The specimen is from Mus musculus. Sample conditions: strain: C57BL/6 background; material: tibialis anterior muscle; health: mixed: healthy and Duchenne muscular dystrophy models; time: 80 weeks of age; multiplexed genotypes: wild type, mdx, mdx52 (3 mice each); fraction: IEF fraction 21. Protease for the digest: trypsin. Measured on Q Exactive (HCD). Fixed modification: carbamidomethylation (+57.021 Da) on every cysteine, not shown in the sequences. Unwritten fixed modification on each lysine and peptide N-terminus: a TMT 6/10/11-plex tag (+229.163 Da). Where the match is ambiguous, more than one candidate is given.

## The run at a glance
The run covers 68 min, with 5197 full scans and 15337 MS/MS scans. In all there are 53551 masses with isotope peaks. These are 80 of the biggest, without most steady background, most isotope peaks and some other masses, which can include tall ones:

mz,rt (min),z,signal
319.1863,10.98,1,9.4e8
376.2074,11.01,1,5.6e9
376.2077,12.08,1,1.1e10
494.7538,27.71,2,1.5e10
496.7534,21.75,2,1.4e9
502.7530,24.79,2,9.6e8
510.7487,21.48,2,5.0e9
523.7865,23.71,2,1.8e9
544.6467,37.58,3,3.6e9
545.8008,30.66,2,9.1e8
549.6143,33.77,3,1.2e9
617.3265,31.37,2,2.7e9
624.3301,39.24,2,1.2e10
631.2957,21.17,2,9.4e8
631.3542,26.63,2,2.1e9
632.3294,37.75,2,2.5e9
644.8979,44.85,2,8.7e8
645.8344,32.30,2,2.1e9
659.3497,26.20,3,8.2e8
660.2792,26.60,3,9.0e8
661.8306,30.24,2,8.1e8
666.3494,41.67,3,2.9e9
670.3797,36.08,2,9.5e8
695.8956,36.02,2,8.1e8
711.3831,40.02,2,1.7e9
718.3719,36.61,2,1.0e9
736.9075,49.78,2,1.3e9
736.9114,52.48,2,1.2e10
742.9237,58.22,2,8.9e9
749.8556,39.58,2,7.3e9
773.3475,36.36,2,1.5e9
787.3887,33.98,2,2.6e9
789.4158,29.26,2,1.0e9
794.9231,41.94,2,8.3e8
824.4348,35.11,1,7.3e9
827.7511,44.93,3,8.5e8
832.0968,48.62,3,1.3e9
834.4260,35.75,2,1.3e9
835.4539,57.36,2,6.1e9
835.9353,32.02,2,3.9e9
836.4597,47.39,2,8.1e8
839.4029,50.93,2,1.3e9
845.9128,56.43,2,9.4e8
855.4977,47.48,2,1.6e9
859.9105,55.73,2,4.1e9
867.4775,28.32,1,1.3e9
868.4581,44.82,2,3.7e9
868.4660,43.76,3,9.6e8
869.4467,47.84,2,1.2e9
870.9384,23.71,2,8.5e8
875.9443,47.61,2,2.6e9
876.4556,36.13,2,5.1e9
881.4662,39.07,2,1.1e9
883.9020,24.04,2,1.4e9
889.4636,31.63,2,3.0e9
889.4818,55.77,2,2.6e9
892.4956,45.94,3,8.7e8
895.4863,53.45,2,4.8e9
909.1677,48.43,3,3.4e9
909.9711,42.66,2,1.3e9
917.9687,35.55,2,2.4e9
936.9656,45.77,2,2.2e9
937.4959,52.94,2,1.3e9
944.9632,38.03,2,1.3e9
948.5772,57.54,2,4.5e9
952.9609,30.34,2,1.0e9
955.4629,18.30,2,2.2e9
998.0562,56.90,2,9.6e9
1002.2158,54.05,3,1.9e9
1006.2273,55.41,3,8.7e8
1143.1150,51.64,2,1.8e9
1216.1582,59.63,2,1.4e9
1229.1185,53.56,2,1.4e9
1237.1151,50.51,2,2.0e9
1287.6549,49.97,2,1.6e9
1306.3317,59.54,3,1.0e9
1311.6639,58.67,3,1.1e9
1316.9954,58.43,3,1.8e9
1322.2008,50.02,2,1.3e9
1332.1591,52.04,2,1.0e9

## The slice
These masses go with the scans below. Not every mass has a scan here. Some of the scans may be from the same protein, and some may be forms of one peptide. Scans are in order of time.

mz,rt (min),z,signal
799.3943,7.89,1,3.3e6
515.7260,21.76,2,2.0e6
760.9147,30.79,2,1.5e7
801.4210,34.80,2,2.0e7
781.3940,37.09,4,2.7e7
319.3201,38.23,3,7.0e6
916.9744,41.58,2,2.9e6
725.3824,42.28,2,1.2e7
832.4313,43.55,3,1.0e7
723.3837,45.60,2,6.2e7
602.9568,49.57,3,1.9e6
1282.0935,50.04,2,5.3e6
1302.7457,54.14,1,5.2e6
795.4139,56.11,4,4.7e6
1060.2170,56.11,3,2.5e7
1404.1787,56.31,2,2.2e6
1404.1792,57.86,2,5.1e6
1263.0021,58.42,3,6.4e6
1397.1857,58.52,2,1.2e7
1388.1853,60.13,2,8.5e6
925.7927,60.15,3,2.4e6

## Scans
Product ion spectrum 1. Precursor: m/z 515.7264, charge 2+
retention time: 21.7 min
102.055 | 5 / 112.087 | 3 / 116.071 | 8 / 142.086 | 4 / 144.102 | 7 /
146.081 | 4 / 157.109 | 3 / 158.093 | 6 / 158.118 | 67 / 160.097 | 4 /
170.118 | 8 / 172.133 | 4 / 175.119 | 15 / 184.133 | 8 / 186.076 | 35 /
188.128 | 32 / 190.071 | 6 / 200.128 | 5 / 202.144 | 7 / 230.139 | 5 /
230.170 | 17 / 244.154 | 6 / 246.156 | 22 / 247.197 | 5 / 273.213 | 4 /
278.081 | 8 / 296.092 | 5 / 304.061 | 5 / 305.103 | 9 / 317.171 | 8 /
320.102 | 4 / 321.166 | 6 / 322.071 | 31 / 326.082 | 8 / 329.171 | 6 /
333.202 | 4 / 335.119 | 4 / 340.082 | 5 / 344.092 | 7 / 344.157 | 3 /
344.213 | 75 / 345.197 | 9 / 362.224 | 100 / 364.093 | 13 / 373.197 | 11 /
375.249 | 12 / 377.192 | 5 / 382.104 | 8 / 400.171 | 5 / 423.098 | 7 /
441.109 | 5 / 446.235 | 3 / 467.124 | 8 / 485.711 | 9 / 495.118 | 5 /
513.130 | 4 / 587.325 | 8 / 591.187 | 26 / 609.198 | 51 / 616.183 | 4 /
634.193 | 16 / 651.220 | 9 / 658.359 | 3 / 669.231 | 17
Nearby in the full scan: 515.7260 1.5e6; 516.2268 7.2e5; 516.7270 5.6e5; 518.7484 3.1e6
Top hit: no reliable match

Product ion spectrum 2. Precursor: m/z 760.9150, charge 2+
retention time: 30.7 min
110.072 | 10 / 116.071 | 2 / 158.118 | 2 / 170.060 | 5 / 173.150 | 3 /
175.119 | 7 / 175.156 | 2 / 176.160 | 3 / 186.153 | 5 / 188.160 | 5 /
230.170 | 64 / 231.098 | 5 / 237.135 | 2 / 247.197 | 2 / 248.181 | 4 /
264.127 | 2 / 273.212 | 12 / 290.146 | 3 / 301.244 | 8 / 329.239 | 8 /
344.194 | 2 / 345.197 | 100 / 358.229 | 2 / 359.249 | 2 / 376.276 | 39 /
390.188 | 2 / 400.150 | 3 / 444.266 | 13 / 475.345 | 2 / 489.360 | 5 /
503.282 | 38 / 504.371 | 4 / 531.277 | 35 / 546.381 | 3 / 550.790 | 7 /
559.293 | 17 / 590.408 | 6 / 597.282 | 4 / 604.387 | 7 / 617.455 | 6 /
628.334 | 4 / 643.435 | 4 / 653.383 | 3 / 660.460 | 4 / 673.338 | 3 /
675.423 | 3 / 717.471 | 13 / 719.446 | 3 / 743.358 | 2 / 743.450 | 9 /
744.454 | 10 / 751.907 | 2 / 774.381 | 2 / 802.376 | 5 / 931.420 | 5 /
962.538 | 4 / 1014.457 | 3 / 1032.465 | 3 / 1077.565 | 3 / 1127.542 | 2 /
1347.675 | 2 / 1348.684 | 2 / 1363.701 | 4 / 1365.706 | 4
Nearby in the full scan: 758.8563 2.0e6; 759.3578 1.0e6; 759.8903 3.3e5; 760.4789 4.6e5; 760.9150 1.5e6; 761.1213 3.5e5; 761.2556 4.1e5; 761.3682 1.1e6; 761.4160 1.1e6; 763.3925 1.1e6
Top hit: VDDNEETIK 0.99
Peak labels: 230.17 tag ion | 376.28 y(1) | 559.29 b(3) | 444.27 b(2) | 301.24 a(1) | 329.24 b(1) | 590.41 y(3) | 489.36 y(2) | 802.38 b(5) | 931.42 b(6) | 962.54 y(6) | 1032.47 b(7) | 1014.46 b(7)-H2O | 719.45 y(4) | 1077.57 y(7) | 673.34 b(4) | 774.38 a(5) | 359.25 y(1)-NH3 | 1127.54 b(8)-H2O | 751.91 parent-H2O^2

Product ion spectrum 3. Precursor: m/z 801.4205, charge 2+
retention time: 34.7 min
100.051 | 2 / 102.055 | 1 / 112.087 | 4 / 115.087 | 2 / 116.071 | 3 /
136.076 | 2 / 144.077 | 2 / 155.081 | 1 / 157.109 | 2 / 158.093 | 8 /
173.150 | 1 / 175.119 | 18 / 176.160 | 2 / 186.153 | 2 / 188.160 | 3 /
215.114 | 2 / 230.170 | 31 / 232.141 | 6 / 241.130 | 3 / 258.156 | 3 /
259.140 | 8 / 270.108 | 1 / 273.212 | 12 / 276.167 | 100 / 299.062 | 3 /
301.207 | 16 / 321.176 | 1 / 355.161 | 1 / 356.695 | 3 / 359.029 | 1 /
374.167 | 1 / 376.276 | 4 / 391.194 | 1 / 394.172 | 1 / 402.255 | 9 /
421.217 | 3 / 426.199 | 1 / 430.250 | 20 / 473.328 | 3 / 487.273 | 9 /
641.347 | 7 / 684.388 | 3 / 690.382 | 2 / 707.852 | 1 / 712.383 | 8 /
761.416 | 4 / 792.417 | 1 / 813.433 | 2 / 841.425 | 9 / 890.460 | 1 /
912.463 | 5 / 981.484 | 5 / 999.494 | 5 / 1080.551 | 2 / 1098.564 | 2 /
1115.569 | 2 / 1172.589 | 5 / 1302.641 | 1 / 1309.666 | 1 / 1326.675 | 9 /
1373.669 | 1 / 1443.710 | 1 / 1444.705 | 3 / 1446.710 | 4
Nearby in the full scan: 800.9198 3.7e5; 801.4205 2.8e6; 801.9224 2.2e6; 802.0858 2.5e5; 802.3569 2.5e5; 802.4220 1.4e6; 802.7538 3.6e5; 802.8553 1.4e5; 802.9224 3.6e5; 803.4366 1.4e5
Top hit: AEGPGAEASVLDTR 0.99
Peak labels: 276.17 y(2) | 230.17 tag ion | 430.25 b(2) | 175.12 y(1) | 301.21 b(1) | 273.21 a(1) | 487.27 b(3) | 402.26 a(2) | 841.43 b(7) | 1326.68 b(12) | 712.38 b(6) | 158.09 y(1)-NH3 | 259.14 y(2)-NH3 | 641.35 b(5) | 981.48 b(9)-H2O | 1172.59 y(12) | 999.49 b(9) | 912.46 b(8) | 761.42 y(7) | 112.09 immonium R-NH3 | 684.39 a(6) | 258.16 y(2)-H2O | 1115.57 y(11) | 1098.56 b(10) | 157.11 y(1)-H2O | 813.43 a(7) | 1080.55 b(10)-H2O | 690.38 y(6) | 890.46 y(8) | 792.42 parent-H2O^2 | 374.17 y(3)-NH3 | 102.06 immonium E | 426.20 int(PGAEA) | 155.08 int(GP) | 355.16 int(PGAE) | 391.19 y(3)

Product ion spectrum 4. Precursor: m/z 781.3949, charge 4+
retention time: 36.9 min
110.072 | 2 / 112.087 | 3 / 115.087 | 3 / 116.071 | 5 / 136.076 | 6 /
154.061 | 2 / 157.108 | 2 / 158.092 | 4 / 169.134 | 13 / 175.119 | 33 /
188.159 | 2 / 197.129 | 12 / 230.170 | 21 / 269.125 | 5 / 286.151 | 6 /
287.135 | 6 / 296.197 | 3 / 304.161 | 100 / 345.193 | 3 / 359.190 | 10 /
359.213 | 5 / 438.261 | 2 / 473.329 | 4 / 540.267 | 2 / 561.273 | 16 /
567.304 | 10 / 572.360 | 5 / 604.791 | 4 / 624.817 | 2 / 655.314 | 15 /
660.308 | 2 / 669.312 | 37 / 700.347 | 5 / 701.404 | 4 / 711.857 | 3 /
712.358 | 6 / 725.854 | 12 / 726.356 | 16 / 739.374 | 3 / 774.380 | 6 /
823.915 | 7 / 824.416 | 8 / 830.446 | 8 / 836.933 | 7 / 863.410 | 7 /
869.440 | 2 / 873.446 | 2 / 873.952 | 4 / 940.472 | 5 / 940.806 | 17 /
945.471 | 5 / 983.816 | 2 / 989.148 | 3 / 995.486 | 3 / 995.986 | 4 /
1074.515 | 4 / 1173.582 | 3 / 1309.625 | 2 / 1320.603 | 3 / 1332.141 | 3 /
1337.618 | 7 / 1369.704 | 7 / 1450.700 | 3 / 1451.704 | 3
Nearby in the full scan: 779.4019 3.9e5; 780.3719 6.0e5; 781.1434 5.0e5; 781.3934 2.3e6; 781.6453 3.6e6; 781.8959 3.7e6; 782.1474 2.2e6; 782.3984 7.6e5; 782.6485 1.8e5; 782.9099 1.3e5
Top hit: ESDRYPSGSEIPVVEDEEKVDER 0.99
Peak labels: 304.16 y(2) | 669.31 b(10)^2 | 175.12 y(1) | 230.17 tag ion | 940.81 b(21)^3+i | 726.36 b(11)^2+i | 561.27 b(3) | 169.13 int(PV-CO) | 197.13 int(PV) | 725.85 b(11)^2 | 567.30 y(7)^2 | 359.19 b(4)^2 | 824.42 b(13)^2+i | 836.93 y(12)^2 | 1337.62 b(10) | 823.92 b(13)^2 | 863.41 b(5)-NH3 | 287.14 y(2)-NH3 | 774.38 b(12)^2 | 286.15 y(2)-H2O | 136.08 immonium Y | 940.47 b(21)^3 | 700.35 b(4)-NH3 | 572.36 int(KVD) | 359.21 b(1) | 701.40 int(EKVD) | 158.09 y(1)-NH3 | 995.99 b(16)^2+i | 604.79 b(9)^2 | 873.95 b(14)^2+i | 1320.60 b(10)-NH3 | 112.09 immonium R-NH3 | 1451.70 b(11)+i | 296.20 int(PVV) | 1450.70 b(11) | 995.49 b(16)^2 | 624.82 y(8)^2 | 660.31 b(10)-H2O^2 | 873.45 b(14)^2 | 438.26 y(5)^2 | 540.27 int(PVVED) | 1309.63 a(10) | 157.11 y(1)-H2O

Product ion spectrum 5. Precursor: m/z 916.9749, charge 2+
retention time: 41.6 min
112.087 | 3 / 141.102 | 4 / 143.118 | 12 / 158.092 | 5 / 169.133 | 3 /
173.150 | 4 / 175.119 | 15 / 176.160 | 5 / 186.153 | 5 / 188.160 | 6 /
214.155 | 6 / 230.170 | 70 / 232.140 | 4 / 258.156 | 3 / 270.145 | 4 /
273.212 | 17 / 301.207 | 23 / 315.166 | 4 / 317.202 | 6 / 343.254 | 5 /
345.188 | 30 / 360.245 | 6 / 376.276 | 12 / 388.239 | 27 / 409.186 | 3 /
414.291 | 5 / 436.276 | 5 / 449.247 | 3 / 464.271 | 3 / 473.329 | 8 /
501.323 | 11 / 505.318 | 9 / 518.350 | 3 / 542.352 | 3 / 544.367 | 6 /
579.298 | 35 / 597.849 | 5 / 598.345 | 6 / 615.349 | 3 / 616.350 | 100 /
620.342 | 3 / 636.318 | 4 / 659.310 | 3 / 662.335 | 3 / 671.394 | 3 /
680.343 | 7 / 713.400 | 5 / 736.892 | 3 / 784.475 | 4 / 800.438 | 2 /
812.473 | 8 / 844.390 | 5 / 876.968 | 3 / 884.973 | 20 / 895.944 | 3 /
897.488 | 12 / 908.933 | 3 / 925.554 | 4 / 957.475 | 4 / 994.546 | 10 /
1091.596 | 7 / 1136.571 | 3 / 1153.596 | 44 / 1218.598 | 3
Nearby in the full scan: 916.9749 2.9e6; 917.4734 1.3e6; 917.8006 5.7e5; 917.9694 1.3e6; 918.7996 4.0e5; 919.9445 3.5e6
Top hit: ASLDPVLGQAQDSM(+15.99)R 0.99
Peak labels: 616.35 b(4) | 230.17 tag ion | 1153.60 y(11)-CH4SO | 345.19 y(3)-CH4SO | 388.24 b(2) | 301.21 b(1) | 884.97 parent-CH4SO^2 | 273.21 a(1) | 175.12 y(1) | 501.32 b(3) | 473.33 a(3) | 812.47 b(6) | 598.35 b(4)-H2O | 360.25 a(2) | 713.40 b(5) | 158.09 y(1)-NH3 | 844.39 y(8)-CH4SO | 925.55 b(7) | 957.48 y(9)-CH4SO | 784.48 a(6) | 258.16 y(2)-CH4SO | 659.31 y(6)-CH4SO | 409.19 y(3) | 112.09 immonium R-NH3

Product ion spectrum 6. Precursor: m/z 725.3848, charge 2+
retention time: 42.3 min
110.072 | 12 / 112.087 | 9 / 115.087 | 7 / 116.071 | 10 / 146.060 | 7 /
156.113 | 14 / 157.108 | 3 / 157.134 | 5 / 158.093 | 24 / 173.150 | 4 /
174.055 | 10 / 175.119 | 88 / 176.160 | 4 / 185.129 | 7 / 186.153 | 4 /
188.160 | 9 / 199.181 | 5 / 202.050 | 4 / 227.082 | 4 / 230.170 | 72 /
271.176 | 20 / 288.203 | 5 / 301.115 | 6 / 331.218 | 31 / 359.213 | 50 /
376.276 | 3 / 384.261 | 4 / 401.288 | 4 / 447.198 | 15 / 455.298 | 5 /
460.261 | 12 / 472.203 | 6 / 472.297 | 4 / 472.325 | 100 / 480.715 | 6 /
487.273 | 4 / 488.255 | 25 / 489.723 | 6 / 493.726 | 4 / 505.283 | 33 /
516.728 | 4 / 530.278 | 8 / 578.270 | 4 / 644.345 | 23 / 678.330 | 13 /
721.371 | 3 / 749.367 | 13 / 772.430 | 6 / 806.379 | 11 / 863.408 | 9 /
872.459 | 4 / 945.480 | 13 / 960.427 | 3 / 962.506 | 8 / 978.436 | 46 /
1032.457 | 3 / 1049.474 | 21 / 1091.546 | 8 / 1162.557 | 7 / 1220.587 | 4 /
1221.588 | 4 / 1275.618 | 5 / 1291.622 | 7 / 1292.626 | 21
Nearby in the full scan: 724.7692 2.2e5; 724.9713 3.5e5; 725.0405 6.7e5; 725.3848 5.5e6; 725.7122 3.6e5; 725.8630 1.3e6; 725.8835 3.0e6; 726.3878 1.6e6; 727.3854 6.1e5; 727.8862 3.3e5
Top hit: EEW(+3.99)ANDALLR 0.90
Peak labels: 472.33 y(4) | 175.12 y(1) | 230.17 tag ion | 359.21 b(1) | 978.44 b(6) | 331.22 a(1) | 488.26 b(2) | 158.09 y(1)-NH3 | 1049.47 b(7) | 271.18 y(2)-NH3 | 678.33 b(3) | 749.37 b(4) | 945.48 y(8)-NH3 | 460.26 a(2) | 863.41 b(5) | 112.09 immonium R-NH3 | 1091.55 y(9) | 962.51 y(8) | 185.13 int(AL) | 1162.56 b(8) | 772.43 y(7) | 301.12 int(AND) | 455.30 y(4)-NH3 | 157.13 int(AL-CO) | 288.20 y(2) | 384.26 y(3)-NH3 | 401.29 y(3) | 960.43 b(6)-H2O | 157.11 y(1)-H2O | 721.37 a(4)

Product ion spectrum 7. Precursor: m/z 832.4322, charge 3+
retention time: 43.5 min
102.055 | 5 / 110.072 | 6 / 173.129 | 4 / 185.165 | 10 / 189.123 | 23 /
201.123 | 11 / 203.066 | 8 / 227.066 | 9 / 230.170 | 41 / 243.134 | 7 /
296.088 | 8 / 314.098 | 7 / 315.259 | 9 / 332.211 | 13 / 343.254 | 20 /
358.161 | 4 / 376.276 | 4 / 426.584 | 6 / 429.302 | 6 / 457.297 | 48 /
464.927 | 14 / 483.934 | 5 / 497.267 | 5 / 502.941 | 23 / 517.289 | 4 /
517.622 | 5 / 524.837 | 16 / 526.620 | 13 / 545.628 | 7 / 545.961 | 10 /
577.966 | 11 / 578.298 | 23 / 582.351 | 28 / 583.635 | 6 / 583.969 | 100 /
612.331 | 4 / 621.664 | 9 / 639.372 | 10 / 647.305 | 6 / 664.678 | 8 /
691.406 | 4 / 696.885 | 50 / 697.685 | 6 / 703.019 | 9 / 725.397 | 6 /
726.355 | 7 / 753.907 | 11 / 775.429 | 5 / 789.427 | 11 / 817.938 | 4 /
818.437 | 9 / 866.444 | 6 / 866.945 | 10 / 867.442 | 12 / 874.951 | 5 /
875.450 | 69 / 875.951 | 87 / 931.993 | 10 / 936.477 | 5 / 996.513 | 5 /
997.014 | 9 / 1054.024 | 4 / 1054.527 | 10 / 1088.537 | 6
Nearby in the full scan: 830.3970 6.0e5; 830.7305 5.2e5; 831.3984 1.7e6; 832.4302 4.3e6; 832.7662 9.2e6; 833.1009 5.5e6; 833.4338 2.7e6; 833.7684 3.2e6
Top hit: LNPHKDNDGGAGDLEDSLVA 0.99
Peak labels: 875.95 b(13)^2+i | 875.45 b(13)^2 | 696.89 b(8)^2 | 457.30 b(2) | 230.17 tag ion | 582.35 b(6)^2 | 189.12 y(2) | 343.25 b(1) | 524.84 b(5)^2 | 867.44 b(13)-H2O^2+2i | 753.91 b(10)^2 | 789.43 b(11)^2 | 866.95 b(13)-H2O^2+i | 1054.53 b(16)^2+i | 639.37 b(7)^2 | 931.99 b(14)^2 | 315.26 a(1) | 997.01 b(15)^2+i | 1088.54 b(17)-H2O^2 | 429.30 a(2) | 110.07 immonium H | 866.44 b(13)-H2O^2 | 725.40 b(9)^2 | 996.51 b(15)^2 | 102.06 immonium E | 936.48 int(PHKDND) | 691.41 b(4) | 817.94 b(12)^2 | 1054.02 b(16)^2 | 358.16 int(DLE)

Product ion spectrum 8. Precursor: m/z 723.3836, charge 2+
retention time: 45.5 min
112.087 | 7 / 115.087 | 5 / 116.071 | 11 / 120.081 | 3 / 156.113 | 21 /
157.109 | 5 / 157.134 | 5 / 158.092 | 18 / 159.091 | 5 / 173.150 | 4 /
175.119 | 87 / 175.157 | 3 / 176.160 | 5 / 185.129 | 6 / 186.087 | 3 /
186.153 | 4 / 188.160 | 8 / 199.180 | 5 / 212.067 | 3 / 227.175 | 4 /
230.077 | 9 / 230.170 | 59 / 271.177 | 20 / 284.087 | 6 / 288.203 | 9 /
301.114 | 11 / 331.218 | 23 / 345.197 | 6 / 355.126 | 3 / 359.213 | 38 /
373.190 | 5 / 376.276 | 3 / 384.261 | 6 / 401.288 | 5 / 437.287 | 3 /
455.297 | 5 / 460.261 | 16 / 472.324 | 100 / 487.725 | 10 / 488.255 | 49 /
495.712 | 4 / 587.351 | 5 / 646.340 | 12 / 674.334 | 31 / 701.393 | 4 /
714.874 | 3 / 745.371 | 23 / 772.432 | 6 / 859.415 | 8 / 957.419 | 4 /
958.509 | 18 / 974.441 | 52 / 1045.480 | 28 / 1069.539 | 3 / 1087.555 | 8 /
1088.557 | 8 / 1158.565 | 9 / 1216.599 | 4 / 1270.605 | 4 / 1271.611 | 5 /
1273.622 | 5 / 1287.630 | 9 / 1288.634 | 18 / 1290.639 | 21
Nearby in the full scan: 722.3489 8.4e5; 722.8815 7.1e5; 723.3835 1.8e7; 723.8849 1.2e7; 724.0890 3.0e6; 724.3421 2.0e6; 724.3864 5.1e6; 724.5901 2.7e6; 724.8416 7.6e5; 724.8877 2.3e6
Relative to scan 6, this peptide measures about 4.00 Da lighter. Shared peaks include that scan's b(1), b(2), y(1), y(2), y(3), y(4) and y(7). Moved by the same mass: that scan's b(3) to 674.33, b(4) to 745.37, b(5) to 859.42, b(6) to 974.44, b(7) to 1045.48.
Top hit: EEWANDALLR 0.99
Peak labels: 472.32 y(4) | 175.12 y(1) | 230.17 tag ion | 974.44 b(6) | 488.26 b(2) | 359.21 b(1) | 674.33 b(3) | 1045.48 b(7) | 331.22 a(1) | 745.37 b(4) | 271.18 y(2)-NH3 | 958.51 y(8) | 158.09 y(1)-NH3 | 460.26 a(2) | 646.34 a(3) | 301.11 int(AND) | 230.08 int(ND) | 1158.57 b(8) | 288.20 y(2) | 1088.56 y(9)+i | 1087.56 y(9) | 859.42 b(5) | 112.09 immonium R-NH3 | 772.43 y(7) | 185.13 int(AL) | 384.26 y(3)-NH3 | 199.18 int(LL-CO) | 455.30 y(4)-NH3 | 401.29 y(3) | 157.13 int(AL-CO) | 587.35 y(5) | 159.09 immonium W | 157.11 y(1)-H2O | 227.18 int(LL) | 701.39 y(6) | 957.42 b(6)-NH3 | 186.09 int(AN) | 1069.54 y(9)-H2O | 714.87 parent-NH3^2

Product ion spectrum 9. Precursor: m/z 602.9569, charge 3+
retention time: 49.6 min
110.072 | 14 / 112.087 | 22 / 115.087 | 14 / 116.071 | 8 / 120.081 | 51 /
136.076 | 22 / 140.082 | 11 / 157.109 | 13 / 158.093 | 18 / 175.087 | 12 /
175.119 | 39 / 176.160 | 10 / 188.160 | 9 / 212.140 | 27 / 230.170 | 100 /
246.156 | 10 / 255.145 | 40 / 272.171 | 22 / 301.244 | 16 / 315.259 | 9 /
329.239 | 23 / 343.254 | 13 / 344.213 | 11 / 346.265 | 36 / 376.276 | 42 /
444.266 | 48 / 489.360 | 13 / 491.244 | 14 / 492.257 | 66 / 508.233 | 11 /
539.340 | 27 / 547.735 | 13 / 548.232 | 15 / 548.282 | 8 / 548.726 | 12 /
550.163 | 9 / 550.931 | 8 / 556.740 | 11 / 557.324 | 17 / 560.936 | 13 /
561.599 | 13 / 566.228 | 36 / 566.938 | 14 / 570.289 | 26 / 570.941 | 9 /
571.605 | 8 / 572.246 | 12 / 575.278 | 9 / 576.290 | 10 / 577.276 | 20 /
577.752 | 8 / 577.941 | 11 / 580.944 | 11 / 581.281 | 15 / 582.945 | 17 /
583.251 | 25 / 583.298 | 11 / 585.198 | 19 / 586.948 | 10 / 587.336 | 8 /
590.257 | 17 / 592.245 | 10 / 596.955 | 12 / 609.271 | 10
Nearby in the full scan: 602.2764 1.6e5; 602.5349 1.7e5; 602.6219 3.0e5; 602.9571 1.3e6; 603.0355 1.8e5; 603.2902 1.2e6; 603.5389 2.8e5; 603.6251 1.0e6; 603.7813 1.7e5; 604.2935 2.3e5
Top hit: VDSSNGFLIDGYPR with a calcium ion in place of two protons (+37.947 Da) (unlocalised) 0.40
Peak labels: 230.17 tag ion | 492.26 y(4) | 120.08 immonium F | 444.27 b(2) | 255.15 y(2)-NH3 | 175.12 y(1) | 329.24 b(1) | 112.09 immonium R-NH3 | 272.17 y(2) | 136.08 immonium Y | 158.09 y(1)-NH3 | 301.24 a(1) | 157.11 y(1)-H2O | 596.96 parent-H2O^3

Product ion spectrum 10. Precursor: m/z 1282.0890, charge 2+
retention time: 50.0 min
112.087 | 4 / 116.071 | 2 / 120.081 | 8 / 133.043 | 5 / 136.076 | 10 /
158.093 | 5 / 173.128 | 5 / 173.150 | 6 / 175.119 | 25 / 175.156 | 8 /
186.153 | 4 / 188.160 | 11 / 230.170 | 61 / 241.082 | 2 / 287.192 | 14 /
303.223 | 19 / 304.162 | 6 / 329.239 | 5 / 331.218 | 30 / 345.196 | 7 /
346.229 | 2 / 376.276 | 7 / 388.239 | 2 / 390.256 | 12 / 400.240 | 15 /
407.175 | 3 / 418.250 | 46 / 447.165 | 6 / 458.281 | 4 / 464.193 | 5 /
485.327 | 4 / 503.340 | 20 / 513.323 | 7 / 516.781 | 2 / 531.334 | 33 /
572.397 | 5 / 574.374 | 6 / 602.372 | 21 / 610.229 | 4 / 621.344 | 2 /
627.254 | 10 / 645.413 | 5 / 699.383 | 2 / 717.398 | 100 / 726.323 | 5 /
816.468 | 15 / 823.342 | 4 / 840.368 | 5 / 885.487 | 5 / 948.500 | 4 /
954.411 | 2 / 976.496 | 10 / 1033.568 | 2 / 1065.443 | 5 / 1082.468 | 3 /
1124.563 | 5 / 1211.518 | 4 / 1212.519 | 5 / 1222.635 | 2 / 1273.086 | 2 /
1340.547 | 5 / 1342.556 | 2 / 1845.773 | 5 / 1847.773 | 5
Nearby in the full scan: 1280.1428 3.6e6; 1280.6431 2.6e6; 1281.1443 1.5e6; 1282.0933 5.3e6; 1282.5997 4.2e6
Top hit: TSLADVCFVEEQNNVYCER picked at isotope +1 0.90
Peak labels: 717.40 b(5) | 230.17 tag ion | 418.25 b(2) | 531.33 b(3) | 331.22 b(1) | 175.12 y(1) | 602.37 b(4) | 503.34 a(3) | 303.22 a(1) | 816.47 b(6) | 400.24 b(2)-H2O | 390.26 a(2) | 976.50 b(7) | 627.25 y(4) | 136.08 immonium Y | 120.08 immonium F | 513.32 b(3)-H2O | 304.16 y(2) | 574.37 a(4) | 447.17 y(3)-NH3 | 133.04 immonium C(cam) | 726.32 y(5) | 840.37 y(6) | 1212.52 y(9)+i | 158.09 y(1)-NH3 | 464.19 y(3) | 1340.55 y(10) | 1065.44 y(8)-NH3 | 948.50 a(7) | 112.09 immonium R-NH3 | 1211.52 y(9) | 823.34 y(6)-NH3 | 610.23 y(4)-NH3 | 1082.47 y(8) | 407.18 int(VCF) | 954.41 y(7) | 1222.64 b(9) | 699.38 b(5)-H2O | 1273.09 parent-NH3^2

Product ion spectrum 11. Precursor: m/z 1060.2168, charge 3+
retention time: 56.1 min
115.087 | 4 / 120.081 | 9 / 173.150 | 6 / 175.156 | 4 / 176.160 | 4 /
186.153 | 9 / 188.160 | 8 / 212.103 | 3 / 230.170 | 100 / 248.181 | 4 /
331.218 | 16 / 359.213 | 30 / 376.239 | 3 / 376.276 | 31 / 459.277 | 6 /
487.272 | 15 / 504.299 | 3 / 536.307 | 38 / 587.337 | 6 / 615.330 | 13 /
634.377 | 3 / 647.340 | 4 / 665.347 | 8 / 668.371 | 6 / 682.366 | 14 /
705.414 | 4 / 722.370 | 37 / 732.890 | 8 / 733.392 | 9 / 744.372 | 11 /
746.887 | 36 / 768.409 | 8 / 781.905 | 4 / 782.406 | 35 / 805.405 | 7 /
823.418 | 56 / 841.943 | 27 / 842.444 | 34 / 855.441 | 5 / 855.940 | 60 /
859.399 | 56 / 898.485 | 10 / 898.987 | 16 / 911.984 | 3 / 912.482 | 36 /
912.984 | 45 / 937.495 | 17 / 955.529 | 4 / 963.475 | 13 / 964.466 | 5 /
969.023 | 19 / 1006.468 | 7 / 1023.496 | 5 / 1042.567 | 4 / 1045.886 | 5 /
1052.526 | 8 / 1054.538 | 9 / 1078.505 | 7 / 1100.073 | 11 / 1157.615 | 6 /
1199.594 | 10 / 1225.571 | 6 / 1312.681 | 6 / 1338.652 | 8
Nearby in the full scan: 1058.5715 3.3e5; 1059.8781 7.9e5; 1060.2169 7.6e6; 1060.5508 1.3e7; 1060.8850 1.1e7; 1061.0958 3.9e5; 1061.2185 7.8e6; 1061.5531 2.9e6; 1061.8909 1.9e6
Top hit: EQQEDFKEAFLLFDRTGECK picked at isotope +1 0.90
Peak labels: 230.17 tag ion | 855.94 b(10)^2 | 823.42 y(5) | 859.40 b(5) | 912.98 b(11)^2+i | 536.31 y(2) | 722.37 y(4) | 912.48 b(11)^2 | 746.89 b(8)^2 | 782.41 b(9)^2 | 376.28 y(1) | 359.21 b(1) | 969.02 b(12)^2 | 331.22 a(1) | 487.27 b(2) | 682.37 b(7)^2 | 615.33 b(3) | 744.37 b(4) | 1100.07 b(14)^2 | 120.08 immonium F | 665.35 y(3) | 1006.47 b(6) | 805.41 y(5)-H2O | 459.28 a(2) | 1312.68 b(18)-H2O^2 | 587.34 a(3) | 1042.57 b(13)^2 | 705.41 int(FKEA) | 647.34 y(3)-H2O | 634.38 int(FKE)

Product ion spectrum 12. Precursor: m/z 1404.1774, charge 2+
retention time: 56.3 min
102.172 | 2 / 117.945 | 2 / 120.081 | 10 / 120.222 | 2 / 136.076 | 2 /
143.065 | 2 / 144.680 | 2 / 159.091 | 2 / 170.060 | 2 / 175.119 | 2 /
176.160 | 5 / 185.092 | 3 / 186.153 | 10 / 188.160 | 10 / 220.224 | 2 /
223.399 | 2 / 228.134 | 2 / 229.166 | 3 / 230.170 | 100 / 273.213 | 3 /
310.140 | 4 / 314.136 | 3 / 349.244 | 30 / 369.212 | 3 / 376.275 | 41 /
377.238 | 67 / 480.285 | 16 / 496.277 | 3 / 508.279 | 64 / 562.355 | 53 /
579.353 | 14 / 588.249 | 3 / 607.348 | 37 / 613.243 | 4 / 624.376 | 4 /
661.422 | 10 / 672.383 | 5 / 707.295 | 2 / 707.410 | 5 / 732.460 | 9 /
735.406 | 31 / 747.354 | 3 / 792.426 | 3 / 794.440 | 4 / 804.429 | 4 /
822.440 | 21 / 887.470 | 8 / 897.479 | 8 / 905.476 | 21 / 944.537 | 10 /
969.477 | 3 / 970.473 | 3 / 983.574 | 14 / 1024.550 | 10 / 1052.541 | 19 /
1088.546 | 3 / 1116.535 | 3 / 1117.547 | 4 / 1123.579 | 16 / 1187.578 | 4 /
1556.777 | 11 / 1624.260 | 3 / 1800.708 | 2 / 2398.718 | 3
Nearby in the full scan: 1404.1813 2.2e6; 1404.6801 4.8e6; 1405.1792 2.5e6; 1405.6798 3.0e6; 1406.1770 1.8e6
Top hit: FMVQSM(+15.99)FAPPDTSDM(+15.99)EAVWK 0.99
Peak labels: 230.17 tag ion | 377.24 b(1) | 508.28 b(2) | 562.36 y(2) | 376.28 y(1) | 607.35 b(3) | 735.41 b(4) | 349.24 a(1) | 905.48 b(6)-CH4SO | 822.44 b(5) | 1052.54 b(7)-CH4SO | 480.29 a(2) | 1123.58 b(8)-CH4SO | 579.35 a(3) | 1556.78 y(12)-CH4SO | 944.54 y(6)-CH4SO | 120.08 immonium F | 661.42 y(3) | 732.46 y(4) | 707.41 a(4) | 310.14 int(PPD) | 794.44 a(5) | 613.24 int(PPDTSD) | 1117.55 b(7)+i | 1187.58 b(8) | 804.43 b(5)-H2O | 1088.55 a(7) | 970.47 b(6)+i | 1116.54 b(7) | 969.48 b(6) | 314.14 int(PDT) | 159.09 immonium W | 228.13 int(VQ)

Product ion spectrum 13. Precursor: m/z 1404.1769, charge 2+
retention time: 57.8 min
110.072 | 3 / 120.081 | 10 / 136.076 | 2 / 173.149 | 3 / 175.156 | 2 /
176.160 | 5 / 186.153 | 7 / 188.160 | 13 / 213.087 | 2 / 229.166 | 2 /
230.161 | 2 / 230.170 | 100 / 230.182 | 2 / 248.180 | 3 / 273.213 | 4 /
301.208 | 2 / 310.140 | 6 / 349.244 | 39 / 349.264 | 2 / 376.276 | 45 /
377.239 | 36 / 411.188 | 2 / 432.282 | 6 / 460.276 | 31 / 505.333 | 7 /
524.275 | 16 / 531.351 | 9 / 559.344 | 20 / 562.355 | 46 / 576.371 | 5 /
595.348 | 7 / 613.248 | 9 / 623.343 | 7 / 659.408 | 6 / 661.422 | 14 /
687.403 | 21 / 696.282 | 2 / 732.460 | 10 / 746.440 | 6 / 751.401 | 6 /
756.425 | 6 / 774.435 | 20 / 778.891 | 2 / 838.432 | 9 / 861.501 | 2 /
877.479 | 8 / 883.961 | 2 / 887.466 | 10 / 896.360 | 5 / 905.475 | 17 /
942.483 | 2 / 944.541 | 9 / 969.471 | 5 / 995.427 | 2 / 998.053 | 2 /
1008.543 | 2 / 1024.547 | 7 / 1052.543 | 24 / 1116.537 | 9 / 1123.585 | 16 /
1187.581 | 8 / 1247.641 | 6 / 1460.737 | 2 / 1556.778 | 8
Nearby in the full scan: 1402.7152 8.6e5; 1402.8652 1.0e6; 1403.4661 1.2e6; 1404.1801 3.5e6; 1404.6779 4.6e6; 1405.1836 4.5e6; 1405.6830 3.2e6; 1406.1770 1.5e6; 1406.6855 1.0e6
Same precursor as scan 12, but 2 min later. A modification may sit on another residue here, which would move the fragments between the two sites. Shared peaks include scan 12's b(1), b(6), b(7), b(8), y(1), y(2), y(3) and y(4).
Top hit: FM(+15.99)VQSMFAPPDTSDM(+15.99)EAVWK 0.99
Peak labels: 230.17 tag ion | 562.36 y(2) | 376.28 y(1) | 349.24 a(1) | 377.24 b(1) | 460.28 b(2)-CH4SO | 1052.54 b(7)-CH4SO | 687.40 b(4)-CH4SO | 774.44 b(5)-CH4SO | 559.34 b(3)-CH4SO | 905.48 b(6)-CH4SO | 1123.59 b(8)-CH4SO | 524.28 b(2) | 661.42 y(3) | 732.46 y(4) | 120.08 immonium F | 1116.54 b(7) | 613.25 int(PPDTSD) | 944.54 y(6)-CH4SO | 838.43 b(5) | 1556.78 y(12)-CH4SO | 1187.58 b(8) | 595.35 a(3) | 623.34 b(3) | 310.14 int(PPD) | 1247.64 y(9)-CH4SO | 751.40 b(4) | 969.47 b(6) | 411.19 int(PPDT) | 1008.54 y(6) | 213.09 int(PD) | 861.50 y(5)

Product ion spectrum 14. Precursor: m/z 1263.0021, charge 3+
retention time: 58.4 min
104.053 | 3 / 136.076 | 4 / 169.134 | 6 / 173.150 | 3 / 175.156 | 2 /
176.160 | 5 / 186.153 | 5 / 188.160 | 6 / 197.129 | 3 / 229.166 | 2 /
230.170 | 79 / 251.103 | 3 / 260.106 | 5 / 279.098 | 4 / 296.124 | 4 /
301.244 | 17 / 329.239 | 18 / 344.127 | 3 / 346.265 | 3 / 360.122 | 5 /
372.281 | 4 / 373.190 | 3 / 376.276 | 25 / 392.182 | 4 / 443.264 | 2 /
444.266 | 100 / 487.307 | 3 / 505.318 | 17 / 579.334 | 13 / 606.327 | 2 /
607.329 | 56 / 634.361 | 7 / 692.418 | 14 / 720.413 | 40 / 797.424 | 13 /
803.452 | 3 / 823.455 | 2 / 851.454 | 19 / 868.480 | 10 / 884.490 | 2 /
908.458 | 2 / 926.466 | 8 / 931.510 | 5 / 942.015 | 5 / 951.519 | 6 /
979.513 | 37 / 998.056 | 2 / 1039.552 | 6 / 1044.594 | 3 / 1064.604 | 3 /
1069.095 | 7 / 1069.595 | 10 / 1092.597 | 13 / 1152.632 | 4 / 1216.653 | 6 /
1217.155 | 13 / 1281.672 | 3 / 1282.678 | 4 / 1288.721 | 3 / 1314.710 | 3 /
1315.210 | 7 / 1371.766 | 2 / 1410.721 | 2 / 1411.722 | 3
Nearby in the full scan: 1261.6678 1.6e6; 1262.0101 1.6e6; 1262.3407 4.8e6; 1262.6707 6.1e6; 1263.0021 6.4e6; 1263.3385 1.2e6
Top hit: VDYIMQLPVPM(+15.99)DAALN(+0.98)KEELLEYEEK picked at isotope +2 0.65 or VDYIMQLPVPM(+15.99)DAALNKEELLEYEEK picked at isotope +3 0.20
The 1 Da shift has two readings: isotope or deamidation.
Peak labels for the leading candidate: 444.27 b(2) | 230.17 tag ion | 607.33 b(3) | 720.41 b(4) | 979.51 b(6) | 376.28 y(1) | 851.45 b(5) | 329.24 b(1) | 301.24 a(1) | 505.32 y(2) | 692.42 a(4) | 1092.60 b(7) | 579.33 a(3) | 797.42 y(4) | 1069.60 y(14)^2 | 926.47 y(5) | 634.36 y(3) | 169.13 int(PV-CO) | 951.52 a(6) | 1039.55 y(6) | 260.11 int(MQ) | 942.02 y(11)^2 | 360.12 int(PM(+15.99)D) | 136.08 immonium Y | 392.18 int(DYI) | 1282.68 y(8)+i | 1152.63 y(7) | 279.10 int(DY) | 1281.67 y(8) | 104.05 immonium M | 251.10 int(DY-CO) | 1288.72 b(9) | 1064.60 a(7) | 487.31 y(2)-H2O | 1411.72 y(9)+i | 197.13 int(PV) | 373.19 int(IMQ) | 1410.72 y(9) | 908.46 y(5)-H2O | 823.46 a(5) | 884.49 y(10)^2

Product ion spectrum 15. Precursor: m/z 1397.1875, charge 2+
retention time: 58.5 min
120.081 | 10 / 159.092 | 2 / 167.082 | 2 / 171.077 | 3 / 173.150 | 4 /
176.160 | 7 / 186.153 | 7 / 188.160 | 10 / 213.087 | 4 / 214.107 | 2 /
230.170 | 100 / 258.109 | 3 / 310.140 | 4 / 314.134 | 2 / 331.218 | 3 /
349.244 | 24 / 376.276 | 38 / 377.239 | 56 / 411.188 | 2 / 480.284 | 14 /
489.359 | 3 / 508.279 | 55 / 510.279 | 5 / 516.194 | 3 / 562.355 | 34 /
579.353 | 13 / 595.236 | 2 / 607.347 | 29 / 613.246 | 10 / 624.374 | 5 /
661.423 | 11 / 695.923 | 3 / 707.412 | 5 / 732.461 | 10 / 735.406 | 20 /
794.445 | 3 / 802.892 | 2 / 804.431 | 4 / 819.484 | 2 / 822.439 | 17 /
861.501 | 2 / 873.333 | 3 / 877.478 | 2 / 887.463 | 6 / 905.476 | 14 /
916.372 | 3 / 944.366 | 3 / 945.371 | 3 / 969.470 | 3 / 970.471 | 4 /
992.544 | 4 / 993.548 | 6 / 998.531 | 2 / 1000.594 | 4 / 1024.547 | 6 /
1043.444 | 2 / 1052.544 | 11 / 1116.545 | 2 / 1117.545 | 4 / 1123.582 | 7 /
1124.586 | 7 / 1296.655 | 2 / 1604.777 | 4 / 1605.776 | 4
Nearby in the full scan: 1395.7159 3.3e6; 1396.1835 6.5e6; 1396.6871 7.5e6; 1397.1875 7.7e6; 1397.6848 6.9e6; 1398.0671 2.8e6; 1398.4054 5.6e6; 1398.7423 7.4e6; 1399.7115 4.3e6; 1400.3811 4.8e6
Top hit: FMVQSM(+15.99)FAPPDTSDMEAVWK picked at isotope +2 0.99
Peak labels: 230.17 tag ion | 377.24 b(1) | 508.28 b(2) | 376.28 y(1) | 562.36 y(2) | 607.35 b(3) | 349.24 a(1) | 735.41 b(4) | 822.44 b(5) | 905.48 b(6)-CH4SO | 480.28 a(2) | 579.35 a(3) | 1052.54 b(7)-CH4SO | 661.42 y(3) | 613.25 int(PPDTSD) | 732.46 y(4) | 120.08 immonium F | 1124.59 b(8)-CH4SO+i | 1123.58 b(8)-CH4SO | 993.55 y(6)+i | 707.41 a(4) | 1605.78 y(12)+i | 804.43 b(5)-H2O | 992.54 y(6) | 310.14 int(PPD) | 213.09 int(PD) | 970.47 b(6)+i | 1117.55 b(7)+i | 1604.78 y(12) | 794.45 a(5) | 969.47 b(6) | 516.19 int(PDTSD) | 411.19 int(PPDT) | 1116.55 b(7) | 861.50 y(5) | 802.89 y(12)^2 | 314.13 int(PDT) | 159.09 immonium W

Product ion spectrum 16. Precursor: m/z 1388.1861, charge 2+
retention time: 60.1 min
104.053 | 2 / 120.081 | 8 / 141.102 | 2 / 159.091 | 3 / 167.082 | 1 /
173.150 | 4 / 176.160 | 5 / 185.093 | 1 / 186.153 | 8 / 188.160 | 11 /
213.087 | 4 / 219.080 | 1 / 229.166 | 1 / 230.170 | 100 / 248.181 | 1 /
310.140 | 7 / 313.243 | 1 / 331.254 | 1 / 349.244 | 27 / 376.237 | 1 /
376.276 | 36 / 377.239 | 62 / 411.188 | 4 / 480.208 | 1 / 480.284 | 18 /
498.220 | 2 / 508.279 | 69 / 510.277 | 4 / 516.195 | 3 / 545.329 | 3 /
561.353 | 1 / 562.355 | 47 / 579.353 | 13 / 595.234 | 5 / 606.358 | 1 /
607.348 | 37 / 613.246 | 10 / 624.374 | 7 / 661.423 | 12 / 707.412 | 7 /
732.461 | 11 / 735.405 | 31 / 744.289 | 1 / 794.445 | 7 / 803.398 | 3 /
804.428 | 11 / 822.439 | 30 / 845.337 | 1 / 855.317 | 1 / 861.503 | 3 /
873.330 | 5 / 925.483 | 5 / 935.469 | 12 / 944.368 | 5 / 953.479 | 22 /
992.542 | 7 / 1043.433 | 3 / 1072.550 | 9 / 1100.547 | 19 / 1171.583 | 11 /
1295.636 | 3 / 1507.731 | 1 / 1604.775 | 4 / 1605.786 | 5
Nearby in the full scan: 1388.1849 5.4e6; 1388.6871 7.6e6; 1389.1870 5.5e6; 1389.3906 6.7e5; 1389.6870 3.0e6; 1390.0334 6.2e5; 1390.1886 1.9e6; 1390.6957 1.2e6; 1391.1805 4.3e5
Against scan 13, the neutral mass is about 31.98 Da lighter. Recurring here: that scan's b(1), y(1), y(2), y(3), y(4) and y(5).
Top hit: FMVQSMFAPPDTSDMEAVWK 0.99
Peak labels: 230.17 tag ion | 508.28 b(2) | 377.24 b(1) | 562.36 y(2) | 607.35 b(3) | 376.28 y(1) | 735.41 b(4) | 822.44 b(5) | 349.24 a(1) | 953.48 b(6) | 1100.55 b(7) | 480.28 a(2) | 579.35 a(3) | 935.47 b(6)-H2O | 661.42 y(3) | 1171.58 b(8) | 804.43 b(5)-H2O | 732.46 y(4) | 613.25 int(PPDTSD) | 1072.55 a(7) | 120.08 immonium F | 992.54 y(6) | 707.41 a(4) | 794.45 a(5) | 310.14 int(PPD) | 925.48 a(6) | 1605.79 y(12)+i | 213.09 int(PD) | 411.19 int(PPDT) | 1604.78 y(12) | 545.33 y(2)-NH3 | 159.09 immonium W | 516.20 int(PDTSD) | 861.50 y(5) | 498.22 int(PPDTS) | 104.05 immonium M | 185.09 int(PD-CO) | 219.08 int(SM) | 1507.73 y(11)

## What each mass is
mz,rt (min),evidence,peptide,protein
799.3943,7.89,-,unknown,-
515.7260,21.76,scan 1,unknown,-
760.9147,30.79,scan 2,VDDNEETIK,Ak1
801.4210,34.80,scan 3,AEGPGAEASVLDTR,Svil
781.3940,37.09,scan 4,ESDRYPSGSEIPVVEDEEKVDER,Svil
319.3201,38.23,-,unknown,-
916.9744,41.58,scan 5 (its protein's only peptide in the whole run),ASLDPVLGQAQDSM(+15.99)R,Abca7 (rests on one peptide)
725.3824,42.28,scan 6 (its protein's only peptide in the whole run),EEW(+3.99)ANDALLR,Art3 (rests on one peptide)
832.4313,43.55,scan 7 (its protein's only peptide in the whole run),LNPHKDNDGGAGDLEDSLVA,Ppm1b (rests on one peptide)
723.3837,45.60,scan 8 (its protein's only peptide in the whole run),EEWANDALLR,Art3 (rests on one peptide)
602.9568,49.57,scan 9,"VDSSNGFLIDGYPR plus a calcium ion in place of two protons (+37.947 Da), site not determined (only a guess)","Ak1, if the peptide is right"
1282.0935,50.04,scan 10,TSLADVCFVEEQNNVYCER picked at isotope +1,Ldb3
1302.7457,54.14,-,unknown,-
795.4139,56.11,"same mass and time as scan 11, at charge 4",EQQEDFKEAFLLFDRTGECK picked at isotope +1,Myl1
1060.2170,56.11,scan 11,EQQEDFKEAFLLFDRTGECK picked at isotope +1,Myl1
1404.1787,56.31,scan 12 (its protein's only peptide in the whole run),FMVQSM(+15.99)FAPPDTSDM(+15.99)EAVWK,Vapb (rests on one peptide)
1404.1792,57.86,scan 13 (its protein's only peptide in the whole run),FM(+15.99)VQSMFAPPDTSDM(+15.99)EAVWK,Vapb (rests on one peptide)
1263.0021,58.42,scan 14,VDYIMQLPVPM(+15.99)DAALN(+0.98)KEELLEYEEK picked at isotope +2 (uncertain),Usp5
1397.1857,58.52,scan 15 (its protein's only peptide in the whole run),FMVQSM(+15.99)FAPPDTSDMEAVWK picked at isotope +2,Vapb (rests on one peptide)
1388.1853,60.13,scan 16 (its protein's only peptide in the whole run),FMVQSMFAPPDTSDMEAVWK,Vapb (rests on one peptide)
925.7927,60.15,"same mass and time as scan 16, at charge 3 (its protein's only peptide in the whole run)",FMVQSMFAPPDTSDMEAVWK,Vapb (rests on one peptide)

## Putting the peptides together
- Scans 3 and 4: 2 peptides of Supervillin (Svil, Q8K4L3). These scans cover residues 539-552 and 626-648 of its 2170 residues.